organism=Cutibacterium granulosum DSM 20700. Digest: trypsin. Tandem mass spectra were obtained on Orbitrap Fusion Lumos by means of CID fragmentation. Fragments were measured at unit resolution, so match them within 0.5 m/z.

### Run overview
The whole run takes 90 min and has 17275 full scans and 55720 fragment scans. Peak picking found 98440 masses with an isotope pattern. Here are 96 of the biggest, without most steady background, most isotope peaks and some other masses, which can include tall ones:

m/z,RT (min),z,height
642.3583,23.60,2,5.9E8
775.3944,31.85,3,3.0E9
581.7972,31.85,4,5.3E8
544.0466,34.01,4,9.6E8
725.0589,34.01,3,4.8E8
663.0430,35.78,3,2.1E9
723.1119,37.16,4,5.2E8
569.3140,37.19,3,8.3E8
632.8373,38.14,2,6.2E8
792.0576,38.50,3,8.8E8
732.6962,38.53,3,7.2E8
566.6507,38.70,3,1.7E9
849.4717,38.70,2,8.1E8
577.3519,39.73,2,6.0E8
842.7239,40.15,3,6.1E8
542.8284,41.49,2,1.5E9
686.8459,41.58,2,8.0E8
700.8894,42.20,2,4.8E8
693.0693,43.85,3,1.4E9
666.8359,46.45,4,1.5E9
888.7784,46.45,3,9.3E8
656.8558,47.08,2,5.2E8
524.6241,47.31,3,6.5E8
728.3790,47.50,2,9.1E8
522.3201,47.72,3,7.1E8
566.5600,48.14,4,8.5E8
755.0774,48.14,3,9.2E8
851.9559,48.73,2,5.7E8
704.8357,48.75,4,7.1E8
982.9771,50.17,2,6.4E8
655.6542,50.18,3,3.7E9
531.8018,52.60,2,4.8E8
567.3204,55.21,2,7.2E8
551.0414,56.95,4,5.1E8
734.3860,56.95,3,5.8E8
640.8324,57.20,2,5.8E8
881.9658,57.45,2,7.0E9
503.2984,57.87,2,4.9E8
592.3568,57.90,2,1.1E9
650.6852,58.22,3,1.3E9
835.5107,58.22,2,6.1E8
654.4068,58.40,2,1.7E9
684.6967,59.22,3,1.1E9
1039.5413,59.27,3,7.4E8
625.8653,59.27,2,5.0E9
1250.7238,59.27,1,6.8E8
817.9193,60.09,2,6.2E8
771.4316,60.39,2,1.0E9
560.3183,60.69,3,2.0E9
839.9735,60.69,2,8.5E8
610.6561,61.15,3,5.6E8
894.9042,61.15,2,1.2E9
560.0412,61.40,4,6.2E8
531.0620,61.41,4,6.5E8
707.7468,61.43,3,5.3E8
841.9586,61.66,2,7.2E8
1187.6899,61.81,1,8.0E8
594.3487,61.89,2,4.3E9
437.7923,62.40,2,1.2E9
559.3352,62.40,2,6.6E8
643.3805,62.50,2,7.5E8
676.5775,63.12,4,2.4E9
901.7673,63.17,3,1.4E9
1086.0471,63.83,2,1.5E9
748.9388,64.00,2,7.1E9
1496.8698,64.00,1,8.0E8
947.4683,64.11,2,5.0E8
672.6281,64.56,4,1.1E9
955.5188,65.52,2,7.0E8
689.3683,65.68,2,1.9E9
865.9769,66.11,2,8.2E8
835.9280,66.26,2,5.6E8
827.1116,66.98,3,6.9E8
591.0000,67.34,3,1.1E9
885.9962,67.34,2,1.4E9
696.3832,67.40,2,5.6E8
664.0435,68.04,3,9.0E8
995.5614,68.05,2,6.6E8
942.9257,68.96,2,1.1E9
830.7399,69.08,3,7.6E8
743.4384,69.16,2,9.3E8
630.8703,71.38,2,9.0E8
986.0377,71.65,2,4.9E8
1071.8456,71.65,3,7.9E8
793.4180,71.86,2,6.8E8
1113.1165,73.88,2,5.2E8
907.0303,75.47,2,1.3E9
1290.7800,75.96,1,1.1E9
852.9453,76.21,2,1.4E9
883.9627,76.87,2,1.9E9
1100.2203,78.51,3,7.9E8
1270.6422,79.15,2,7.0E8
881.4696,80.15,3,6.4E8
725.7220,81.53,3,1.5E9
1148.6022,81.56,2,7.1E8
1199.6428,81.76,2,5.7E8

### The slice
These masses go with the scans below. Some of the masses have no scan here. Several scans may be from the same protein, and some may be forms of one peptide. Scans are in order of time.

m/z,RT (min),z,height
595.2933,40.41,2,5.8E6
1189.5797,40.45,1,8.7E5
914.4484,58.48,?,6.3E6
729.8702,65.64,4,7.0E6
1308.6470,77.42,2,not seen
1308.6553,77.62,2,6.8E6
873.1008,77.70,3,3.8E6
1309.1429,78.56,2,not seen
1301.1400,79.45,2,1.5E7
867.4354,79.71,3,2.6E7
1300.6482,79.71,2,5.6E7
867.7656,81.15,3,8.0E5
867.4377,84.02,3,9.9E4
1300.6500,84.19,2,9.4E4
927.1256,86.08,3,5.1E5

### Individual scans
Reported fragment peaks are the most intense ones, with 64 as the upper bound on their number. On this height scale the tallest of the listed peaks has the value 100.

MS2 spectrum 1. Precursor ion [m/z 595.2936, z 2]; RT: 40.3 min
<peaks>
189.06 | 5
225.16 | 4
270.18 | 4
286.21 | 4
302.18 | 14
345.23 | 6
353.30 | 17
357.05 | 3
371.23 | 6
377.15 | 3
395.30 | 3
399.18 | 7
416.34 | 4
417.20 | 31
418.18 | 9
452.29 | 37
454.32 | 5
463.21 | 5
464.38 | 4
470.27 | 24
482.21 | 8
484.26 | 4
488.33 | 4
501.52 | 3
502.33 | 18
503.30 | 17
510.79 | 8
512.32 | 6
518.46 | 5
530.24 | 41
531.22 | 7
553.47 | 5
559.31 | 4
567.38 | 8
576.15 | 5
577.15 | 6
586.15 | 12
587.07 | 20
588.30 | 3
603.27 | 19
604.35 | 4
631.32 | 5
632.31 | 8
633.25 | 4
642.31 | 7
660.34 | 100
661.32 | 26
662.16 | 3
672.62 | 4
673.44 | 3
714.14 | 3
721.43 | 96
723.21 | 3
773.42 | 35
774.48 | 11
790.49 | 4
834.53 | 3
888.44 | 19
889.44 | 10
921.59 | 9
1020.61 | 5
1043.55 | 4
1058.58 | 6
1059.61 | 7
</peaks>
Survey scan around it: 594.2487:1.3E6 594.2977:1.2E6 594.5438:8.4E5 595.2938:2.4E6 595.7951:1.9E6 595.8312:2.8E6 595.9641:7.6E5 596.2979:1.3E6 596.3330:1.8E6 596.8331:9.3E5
Assigned peaks:
mz,ion
189.06,b2
302.18,b3
377.15,y3
399.18,b4-H2O
417.20,b4
418.18,b4+i
488.33,y4-H2O
502.33,a5
512.32,b5-H2O
530.24,b5
531.22,b5+i
559.31,a6
586.15,precursor-H2O²⁺
603.27,y5
604.35,y5+i
642.31,y6-H2O
660.34,y6
661.32,y6+i
773.42,y7
774.48,y7+i
888.44,y8
889.44,y8+i
1043.55,b10
1058.58,y10
Proposed sequence: MGLDIGPETEK (0.99)

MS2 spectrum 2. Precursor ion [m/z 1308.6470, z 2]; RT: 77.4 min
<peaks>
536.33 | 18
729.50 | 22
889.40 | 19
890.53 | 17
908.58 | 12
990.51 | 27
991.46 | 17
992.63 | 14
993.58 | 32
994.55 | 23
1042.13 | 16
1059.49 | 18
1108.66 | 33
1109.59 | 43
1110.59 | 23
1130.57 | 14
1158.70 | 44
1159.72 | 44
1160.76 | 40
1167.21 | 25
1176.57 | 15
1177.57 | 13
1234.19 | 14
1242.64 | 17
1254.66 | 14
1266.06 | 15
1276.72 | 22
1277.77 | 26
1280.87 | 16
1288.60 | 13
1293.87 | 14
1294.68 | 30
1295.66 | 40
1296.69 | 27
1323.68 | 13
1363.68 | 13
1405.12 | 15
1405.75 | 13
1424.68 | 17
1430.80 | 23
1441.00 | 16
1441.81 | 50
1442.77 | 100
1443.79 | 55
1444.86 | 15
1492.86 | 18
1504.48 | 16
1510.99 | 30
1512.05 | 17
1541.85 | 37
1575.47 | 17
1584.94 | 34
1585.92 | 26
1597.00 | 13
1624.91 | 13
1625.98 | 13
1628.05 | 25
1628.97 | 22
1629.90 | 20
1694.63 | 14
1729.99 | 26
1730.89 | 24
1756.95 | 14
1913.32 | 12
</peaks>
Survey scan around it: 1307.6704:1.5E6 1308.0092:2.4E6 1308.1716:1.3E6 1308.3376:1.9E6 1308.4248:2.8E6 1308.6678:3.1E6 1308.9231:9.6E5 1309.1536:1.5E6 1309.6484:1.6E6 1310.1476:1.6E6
Assigned peaks:
mz,ion
536.33,y4
889.40,b9
990.51,b10
991.46,b10+i
993.58,y9
994.55,y9+i
1059.49,b11-H2O
1158.70,b12-H2O
1176.57,b12
1177.57,b12+i
1293.87,y11
1323.68,b13
1492.86,b14-NH3
Proposed sequence: AYAAAIEQATSVFWNGPM[+15.9949]GVFEIK (0.90)

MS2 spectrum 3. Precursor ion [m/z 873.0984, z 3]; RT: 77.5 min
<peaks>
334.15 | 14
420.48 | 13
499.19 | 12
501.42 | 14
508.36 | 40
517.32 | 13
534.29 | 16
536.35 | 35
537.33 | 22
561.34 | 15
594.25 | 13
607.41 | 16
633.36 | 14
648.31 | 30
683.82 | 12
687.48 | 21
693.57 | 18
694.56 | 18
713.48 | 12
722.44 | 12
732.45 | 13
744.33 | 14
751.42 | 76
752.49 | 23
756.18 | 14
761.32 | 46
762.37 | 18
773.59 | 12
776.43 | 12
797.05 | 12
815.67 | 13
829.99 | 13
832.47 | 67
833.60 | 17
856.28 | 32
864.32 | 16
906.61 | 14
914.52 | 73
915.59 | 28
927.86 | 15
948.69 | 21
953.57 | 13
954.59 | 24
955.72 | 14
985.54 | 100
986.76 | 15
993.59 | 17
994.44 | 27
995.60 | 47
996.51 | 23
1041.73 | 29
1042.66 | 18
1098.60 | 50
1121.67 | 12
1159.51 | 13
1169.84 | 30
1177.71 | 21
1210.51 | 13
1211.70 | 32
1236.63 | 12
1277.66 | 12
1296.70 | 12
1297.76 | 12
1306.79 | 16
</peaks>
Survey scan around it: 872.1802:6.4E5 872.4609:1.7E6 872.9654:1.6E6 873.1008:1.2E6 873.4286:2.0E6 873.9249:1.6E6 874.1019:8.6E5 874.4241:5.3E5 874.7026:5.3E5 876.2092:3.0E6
Assigned peaks: nothing assigned
Proposed sequence: unassigned

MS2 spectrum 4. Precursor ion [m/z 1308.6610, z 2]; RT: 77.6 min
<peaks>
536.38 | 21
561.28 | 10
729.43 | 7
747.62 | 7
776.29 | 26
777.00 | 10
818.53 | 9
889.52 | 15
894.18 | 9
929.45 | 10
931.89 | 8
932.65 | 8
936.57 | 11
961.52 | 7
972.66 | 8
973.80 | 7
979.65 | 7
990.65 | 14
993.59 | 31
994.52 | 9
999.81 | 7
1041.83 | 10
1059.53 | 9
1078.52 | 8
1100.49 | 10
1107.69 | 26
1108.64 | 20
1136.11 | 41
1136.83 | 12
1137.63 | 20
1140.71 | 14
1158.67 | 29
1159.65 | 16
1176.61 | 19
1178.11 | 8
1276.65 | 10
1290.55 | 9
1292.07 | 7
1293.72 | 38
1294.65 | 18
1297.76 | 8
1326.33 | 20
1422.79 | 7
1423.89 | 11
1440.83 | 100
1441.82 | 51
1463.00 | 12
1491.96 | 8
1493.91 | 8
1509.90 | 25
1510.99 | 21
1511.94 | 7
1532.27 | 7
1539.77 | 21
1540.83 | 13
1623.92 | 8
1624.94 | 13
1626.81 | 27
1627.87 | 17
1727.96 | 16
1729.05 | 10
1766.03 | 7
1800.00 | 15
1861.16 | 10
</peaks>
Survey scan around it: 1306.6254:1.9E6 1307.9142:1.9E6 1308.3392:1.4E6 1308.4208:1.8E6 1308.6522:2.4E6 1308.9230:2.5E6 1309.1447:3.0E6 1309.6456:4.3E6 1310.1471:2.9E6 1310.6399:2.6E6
Same precursor as scan 2 and at about the same time. The peaks in common include scan 2's b9, b10, b12, y4, y9 and y11.
Assigned peaks:
mz,ion
536.38,y4
561.28,b6
818.53,b8
889.52,b9
936.57,y8
972.66,b10-H2O
990.65,b10
993.59,y9
994.52,y9+i
1059.53,b11-H2O
1107.69,y10
1108.64,y10+i
1158.67,b12-H2O
1176.61,b12
1276.65,y11-NH3
1293.72,y11
1294.65,y11+i
1422.79,y12-H2O
1440.83,y12
1441.82,y12+i
1491.96,b14-H2O
1509.90,b14
1510.99,b14+i
1539.77,y13
1540.83,y13+i
1623.92,b15
1626.81,y14
1627.87,y14+i
1727.96,y15
1729.05,y15+i
Proposed sequence: AYAAAIEQATSVFWNGPM[+15.9949]GVFEIK (0.90)

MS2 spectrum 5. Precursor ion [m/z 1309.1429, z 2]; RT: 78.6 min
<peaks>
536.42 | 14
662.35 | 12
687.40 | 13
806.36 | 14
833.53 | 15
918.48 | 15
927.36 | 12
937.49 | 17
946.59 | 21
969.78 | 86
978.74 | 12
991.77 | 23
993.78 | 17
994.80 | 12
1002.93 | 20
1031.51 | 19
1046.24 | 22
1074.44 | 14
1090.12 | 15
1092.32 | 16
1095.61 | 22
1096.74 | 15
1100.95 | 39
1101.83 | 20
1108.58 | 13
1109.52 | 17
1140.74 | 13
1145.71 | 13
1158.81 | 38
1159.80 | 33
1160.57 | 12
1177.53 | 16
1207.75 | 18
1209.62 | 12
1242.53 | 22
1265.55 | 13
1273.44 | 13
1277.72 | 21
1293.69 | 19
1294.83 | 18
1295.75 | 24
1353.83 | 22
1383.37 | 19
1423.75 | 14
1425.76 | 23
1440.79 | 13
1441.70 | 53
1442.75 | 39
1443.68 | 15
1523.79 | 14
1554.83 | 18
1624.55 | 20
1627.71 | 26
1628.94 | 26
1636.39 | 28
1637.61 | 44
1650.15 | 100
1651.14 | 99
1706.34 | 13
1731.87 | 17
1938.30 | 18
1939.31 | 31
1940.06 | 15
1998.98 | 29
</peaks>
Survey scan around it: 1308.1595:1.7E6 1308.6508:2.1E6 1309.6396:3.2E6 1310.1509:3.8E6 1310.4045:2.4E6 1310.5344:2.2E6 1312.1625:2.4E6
Assigned peaks:
mz,ion
536.42,y4
662.35,a7
918.48,y8-H2O
1108.58,y10
1423.75,y12-H2O
1441.70,y12
1442.75,y12+i
1523.79,y13-NH3
1627.71,y14
Proposed sequence: AYAAAIEQATSVFWN[+0.9840]GPM[+15.9949]GVFEIK (0.25)

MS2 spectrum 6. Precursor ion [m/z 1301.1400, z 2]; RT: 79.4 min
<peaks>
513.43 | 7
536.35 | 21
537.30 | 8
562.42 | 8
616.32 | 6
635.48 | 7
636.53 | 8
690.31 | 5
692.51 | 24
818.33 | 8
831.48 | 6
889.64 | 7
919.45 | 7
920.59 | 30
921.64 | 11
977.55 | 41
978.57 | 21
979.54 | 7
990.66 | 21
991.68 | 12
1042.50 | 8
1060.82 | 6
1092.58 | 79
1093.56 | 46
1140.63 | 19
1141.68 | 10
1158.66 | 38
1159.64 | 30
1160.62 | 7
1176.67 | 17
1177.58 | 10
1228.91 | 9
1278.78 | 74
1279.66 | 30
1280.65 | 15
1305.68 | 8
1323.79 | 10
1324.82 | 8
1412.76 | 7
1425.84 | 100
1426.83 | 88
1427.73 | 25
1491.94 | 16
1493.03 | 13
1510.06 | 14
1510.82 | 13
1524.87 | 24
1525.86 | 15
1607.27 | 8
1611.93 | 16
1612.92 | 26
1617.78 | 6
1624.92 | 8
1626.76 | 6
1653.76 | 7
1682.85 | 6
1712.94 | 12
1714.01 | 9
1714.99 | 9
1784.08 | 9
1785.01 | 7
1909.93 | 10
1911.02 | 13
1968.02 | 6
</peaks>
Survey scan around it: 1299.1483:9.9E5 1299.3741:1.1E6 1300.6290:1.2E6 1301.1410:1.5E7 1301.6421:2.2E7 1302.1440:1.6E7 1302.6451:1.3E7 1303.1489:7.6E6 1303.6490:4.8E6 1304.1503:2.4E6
Relative to scan 2, this peptide measures about 15.01 Da lighter. Shared peaks include that scan's b9, b10, b12, b13 and y4. Shifted by that mass: scan 2's y11 to 1278.78.
Assigned peaks:
mz,ion
536.35,y4
537.30,y4+i
635.48,y5
690.31,b7
692.51,y6
818.33,b8
889.64,b9
920.59,y8
921.64,y8+i
977.55,y9
978.57,y9+i
990.66,b10
991.68,b10+i
1060.82,b11-NH3
1092.58,y10
1093.56,y10+i
1158.66,b12-H2O
1159.64,b12-H2O+i
1176.67,b12
1177.58,b12+i
1278.78,y11
1279.66,y11+i
1305.68,b13-H2O
1323.79,b13
1324.82,b13+i
1425.84,y12
1426.83,y12+i
1491.94,b14-H2O
1493.03,b14-H2O+i
1510.06,b14
1524.87,y13
1525.86,y13+i
1611.93,y14
1624.92,b15
1653.76,a16
1712.94,y15
1714.01,y15+i
1784.08,y16
1785.01,y16+i
1909.93,b18
1911.02,b18+i
Proposed sequence: AYAAAIEQATSVFWN[+0.9840]GPMGVFEIK (0.99)

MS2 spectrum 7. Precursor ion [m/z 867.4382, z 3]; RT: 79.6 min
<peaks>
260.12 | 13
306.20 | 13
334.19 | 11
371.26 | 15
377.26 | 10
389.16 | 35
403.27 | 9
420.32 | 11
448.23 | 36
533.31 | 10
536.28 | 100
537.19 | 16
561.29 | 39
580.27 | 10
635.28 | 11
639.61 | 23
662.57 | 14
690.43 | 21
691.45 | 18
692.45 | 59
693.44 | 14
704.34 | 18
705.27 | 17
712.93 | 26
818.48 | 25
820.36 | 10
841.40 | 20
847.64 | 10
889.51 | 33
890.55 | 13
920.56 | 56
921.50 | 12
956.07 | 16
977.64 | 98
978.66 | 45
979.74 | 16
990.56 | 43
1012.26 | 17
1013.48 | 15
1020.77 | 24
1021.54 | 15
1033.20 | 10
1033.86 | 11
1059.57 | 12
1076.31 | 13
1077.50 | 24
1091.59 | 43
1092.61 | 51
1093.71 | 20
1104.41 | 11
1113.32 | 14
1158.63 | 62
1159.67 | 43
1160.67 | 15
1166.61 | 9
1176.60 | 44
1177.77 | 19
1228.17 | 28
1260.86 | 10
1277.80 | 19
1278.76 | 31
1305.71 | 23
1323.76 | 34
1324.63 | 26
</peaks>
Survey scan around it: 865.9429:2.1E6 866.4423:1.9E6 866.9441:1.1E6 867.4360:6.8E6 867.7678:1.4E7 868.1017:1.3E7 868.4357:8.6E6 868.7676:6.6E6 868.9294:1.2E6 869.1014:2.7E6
Compared with scan 6, the neutral mass is about 0.97 Da lighter. The peaks in common include that scan's b10, b12, b13, y4, y5, y6, y8 and y9.
Assigned peaks:
mz,ion
260.12,y2
306.20,b3
371.26,y3-H2O
377.26,b4
389.16,y3
448.23,b5
533.31,a6
536.28,y4
537.19,y4+i
561.29,b6
635.28,y5
639.61,y11²⁺
662.57,b13²⁺
690.43,b7
692.45,y6
693.44,y6+i
712.93,y12²⁺
818.48,b8
841.40,b16²⁺
847.64,y15-H2O²⁺
889.51,b9 or b17²⁺
920.56,y8
921.50,y8+i
956.07,y17²⁺
977.64,y9
978.66,y9+i
990.56,b10
1020.77,y18²⁺
1033.20,b20²⁺
1059.57,b11-H2O
1077.50,b11 or y19²⁺
1091.59,y10
1158.63,b12-H2O
1159.67,b12-H2O+i
1176.60,b12
1177.77,b12+i
1277.80,y11
1305.71,b13-H2O
1323.76,b13
1324.63,b13+i
Proposed sequence: AYAAAIEQATSVFWNGPMGVFEIK (0.99)

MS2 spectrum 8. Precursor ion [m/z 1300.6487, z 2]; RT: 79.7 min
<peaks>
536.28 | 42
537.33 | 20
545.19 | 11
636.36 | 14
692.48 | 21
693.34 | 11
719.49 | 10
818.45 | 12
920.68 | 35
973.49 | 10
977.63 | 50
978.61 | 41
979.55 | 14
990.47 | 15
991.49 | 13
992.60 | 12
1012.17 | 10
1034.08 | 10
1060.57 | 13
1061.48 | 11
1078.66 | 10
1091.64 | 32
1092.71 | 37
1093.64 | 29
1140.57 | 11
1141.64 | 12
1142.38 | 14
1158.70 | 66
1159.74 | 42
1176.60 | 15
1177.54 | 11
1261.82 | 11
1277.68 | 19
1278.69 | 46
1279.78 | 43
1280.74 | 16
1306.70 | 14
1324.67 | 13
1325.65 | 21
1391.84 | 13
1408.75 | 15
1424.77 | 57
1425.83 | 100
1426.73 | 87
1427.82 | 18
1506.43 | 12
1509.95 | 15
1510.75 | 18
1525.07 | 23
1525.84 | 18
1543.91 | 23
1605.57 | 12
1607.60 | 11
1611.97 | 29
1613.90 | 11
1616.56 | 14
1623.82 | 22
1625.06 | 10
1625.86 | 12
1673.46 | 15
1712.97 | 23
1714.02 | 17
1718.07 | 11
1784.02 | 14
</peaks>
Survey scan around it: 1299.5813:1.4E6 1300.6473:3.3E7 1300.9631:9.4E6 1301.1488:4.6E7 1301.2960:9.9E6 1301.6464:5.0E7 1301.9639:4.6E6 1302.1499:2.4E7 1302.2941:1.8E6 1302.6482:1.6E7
The same neutral mass as scan 7, at another charge and at about the same time. Shared peaks include that scan's b10, b12, y4, y6, y8, y9, y10 and y11.
Assigned peaks:
mz,ion
536.28,y4
537.33,y4+i
692.48,y6
693.34,y6+i
818.45,b8
920.68,y8
973.49,b10-NH3
977.63,y9
990.47,b10
1060.57,b11-NH3
1061.48,b11-NH3+i
1091.64,y10
1158.70,b12-H2O
1159.74,b12-H2O+i
1176.60,b12
1177.54,b12+i
1277.68,y11
1306.70,b13-NH3
1424.77,y12
1509.95,b14
1623.82,b15
Proposed sequence: AYAAAIEQATSVFWNGPMGVFEIK (0.90)

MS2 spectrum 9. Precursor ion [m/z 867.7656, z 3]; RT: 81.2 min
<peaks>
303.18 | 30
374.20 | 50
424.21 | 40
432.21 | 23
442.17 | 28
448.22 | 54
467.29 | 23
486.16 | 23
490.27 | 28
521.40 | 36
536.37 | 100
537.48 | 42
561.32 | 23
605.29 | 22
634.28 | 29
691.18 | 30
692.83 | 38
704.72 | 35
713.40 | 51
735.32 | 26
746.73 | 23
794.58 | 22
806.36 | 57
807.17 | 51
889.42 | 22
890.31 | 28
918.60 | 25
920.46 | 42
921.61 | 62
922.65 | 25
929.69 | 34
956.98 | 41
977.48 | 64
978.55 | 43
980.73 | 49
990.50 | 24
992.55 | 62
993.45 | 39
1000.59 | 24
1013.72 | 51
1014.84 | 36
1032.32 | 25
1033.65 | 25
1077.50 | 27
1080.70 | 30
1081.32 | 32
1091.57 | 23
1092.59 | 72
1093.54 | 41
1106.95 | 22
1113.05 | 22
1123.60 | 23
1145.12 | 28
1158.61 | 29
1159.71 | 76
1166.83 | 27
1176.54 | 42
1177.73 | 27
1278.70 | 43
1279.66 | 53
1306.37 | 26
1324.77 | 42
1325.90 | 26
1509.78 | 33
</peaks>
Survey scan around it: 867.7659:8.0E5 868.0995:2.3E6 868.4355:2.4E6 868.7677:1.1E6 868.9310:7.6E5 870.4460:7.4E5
The same neutral mass as scan 6, in a different charge state, but 2 min later. Recurring here: scan 6's b10, b12, b14, y4, y8, y9, y10 and y11.
Assigned peaks:
mz,ion
448.22,b5
536.37,y4
537.48,y4+i
561.32,b6
713.40,y12²⁺
806.36,y14²⁺
889.42,b9
890.31,b17²⁺
920.46,y8
977.48,y9
978.55,y9+i
990.50,b10
1033.65,b20²⁺
1077.50,b11 or y19²⁺
1092.59,y10
1093.54,y10+i
1106.95,b21²⁺
1113.05,y20²⁺
1158.61,b12-H2O
1176.54,b12
1177.73,b12+i
1278.70,y11
1509.78,b14
Proposed sequence: AYAAAIEQATSVFWN[+0.9840]GPMGVFEIK (0.95)

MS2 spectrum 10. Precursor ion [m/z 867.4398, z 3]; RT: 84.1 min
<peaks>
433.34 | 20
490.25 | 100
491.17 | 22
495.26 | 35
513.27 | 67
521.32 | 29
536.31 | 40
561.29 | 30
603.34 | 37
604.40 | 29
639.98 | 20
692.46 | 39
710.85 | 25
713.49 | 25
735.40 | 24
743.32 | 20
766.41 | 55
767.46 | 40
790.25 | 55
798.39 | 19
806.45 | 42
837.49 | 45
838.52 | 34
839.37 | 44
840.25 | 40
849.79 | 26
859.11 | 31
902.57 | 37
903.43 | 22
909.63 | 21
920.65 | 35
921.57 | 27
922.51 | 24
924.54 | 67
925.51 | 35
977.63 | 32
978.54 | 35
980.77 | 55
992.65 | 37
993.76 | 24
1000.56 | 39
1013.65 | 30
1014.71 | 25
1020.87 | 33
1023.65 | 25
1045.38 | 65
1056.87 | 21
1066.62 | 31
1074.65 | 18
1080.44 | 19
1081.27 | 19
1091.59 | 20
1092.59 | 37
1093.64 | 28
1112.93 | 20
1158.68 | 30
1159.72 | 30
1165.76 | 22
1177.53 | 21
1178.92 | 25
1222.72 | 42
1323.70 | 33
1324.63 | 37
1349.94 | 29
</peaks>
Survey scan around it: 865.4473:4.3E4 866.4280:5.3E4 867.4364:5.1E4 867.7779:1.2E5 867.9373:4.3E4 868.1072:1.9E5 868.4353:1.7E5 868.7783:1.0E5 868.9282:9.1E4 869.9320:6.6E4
Same precursor as scan 7, but 4 min later. The peaks in common include scan 7's b6, b13, y4, y6, y8, y9, y10 and y18²⁺.
Assigned peaks:
mz,ion
536.31,y4
561.29,b6
692.46,y6
920.65,y8
977.63,y9
1020.87,y18²⁺
1074.65,y10-NH3
1091.59,y10
1112.93,y20²⁺
1323.70,b13
Proposed sequence: AYAAAIEQATSVFWNGPMGVFEIK (0.90)

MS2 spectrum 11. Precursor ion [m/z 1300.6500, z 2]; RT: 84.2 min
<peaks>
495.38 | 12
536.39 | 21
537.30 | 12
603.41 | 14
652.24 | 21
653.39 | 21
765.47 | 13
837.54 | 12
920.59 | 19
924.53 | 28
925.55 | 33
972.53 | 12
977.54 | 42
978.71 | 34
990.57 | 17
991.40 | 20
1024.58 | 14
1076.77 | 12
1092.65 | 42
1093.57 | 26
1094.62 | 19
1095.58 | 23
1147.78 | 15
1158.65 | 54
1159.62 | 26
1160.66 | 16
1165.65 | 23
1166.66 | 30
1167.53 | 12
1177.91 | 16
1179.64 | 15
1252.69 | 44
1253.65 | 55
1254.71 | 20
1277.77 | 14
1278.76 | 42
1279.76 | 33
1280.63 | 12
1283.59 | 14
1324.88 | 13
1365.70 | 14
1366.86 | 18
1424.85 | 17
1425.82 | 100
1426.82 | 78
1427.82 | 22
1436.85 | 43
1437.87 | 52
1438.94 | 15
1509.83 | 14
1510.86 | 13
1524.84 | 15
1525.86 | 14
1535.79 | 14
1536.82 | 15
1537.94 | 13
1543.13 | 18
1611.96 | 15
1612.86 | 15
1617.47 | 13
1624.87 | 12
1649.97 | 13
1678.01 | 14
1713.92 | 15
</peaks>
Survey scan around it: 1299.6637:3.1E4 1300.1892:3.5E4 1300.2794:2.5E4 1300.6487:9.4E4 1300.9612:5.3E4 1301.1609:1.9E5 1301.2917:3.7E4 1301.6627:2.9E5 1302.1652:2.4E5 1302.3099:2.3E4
The same precursor as scan 8, but 5 min later. Recurring here: that scan's b10, b14, y4, y8, y9, y11 and y12.
Assigned peaks:
mz,ion
536.39,y4
920.59,y8
972.53,b10-H2O
977.54,y9
990.57,b10
1158.65,b12-H2O
1159.62,b12-H2O+i
1277.77,y11
1424.85,y12
1509.83,b14
1510.86,b14+i
Proposed sequence: AYAAAIEQATSVFWNGPMGVFEIK (0.90)

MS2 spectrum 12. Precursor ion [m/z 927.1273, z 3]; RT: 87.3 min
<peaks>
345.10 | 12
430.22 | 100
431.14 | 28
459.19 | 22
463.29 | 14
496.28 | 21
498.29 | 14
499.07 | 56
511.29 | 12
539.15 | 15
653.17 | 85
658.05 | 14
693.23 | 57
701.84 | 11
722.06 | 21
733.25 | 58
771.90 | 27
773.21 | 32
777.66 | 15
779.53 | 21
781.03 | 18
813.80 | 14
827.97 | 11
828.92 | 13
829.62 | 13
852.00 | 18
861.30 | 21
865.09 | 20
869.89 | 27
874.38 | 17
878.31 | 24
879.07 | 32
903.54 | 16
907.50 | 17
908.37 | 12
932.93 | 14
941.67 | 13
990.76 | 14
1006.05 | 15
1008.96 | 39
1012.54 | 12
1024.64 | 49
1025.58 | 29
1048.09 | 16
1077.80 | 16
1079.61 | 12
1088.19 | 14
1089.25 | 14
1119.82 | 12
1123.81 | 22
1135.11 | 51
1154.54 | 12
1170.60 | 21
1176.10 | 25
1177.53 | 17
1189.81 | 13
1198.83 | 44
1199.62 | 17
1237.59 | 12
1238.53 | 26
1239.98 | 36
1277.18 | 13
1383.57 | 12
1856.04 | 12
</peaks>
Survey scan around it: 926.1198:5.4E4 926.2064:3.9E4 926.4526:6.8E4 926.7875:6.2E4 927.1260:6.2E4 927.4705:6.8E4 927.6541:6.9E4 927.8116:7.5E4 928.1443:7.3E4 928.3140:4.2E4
Assigned peaks:
mz,ion
430.22,y4
431.14,y4+i
463.29,y9²⁺
658.05,b13²⁺
722.06,b14²⁺
733.25,y14²⁺
828.92,b16²⁺
878.31,b17²⁺
907.50,y9-H2O
908.37,y9-H2O+i
1024.64,y10
1025.58,y10+i
1088.19,y21-H2O²⁺
1123.81,y11
1154.54,y22²⁺
1238.53,y12
Proposed sequence: VASDVDFDAHTVGQVDVVPVDAIPADK (0.90)

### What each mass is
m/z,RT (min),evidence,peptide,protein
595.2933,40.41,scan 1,MGLDIGPETEK,pgk
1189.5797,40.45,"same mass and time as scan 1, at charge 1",MGLDIGPETEK,pgk
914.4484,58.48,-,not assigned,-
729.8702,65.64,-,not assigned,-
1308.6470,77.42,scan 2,AYAAAIEQATSVFWNGPM[+15.9949]GVFEIK,pgk
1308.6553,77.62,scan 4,AYAAAIEQATSVFWNGPM[+15.9949]GVFEIK,pgk
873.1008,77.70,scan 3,not assigned,-
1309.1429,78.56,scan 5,AYAAAIEQATSVFWN[+0.9840]GPM[+15.9949]GVFEIK (only a guess),"pgk, if the peptide is right"
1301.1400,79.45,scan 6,AYAAAIEQATSVFWN[+0.9840]GPMGVFEIK,pgk
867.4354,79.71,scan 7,AYAAAIEQATSVFWNGPMGVFEIK,pgk
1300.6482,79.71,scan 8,AYAAAIEQATSVFWNGPMGVFEIK,pgk
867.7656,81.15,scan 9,AYAAAIEQATSVFWN[+0.9840]GPMGVFEIK,pgk
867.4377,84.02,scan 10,AYAAAIEQATSVFWNGPMGVFEIK,pgk
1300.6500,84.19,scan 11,AYAAAIEQATSVFWNGPMGVFEIK,pgk
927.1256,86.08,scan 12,VASDVDFDAHTVGQVDVVPVDAIPADK,pgk

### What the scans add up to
- Scans 1, 2, 4, 6, 7, 8, 9, 10, 11 and 12: 3 peptides of Phosphoglycerate kinase (pgk, A0A9X5LUR8). These scans cover residues 271-332 of its 402 residues. Scan 5 may belong here too.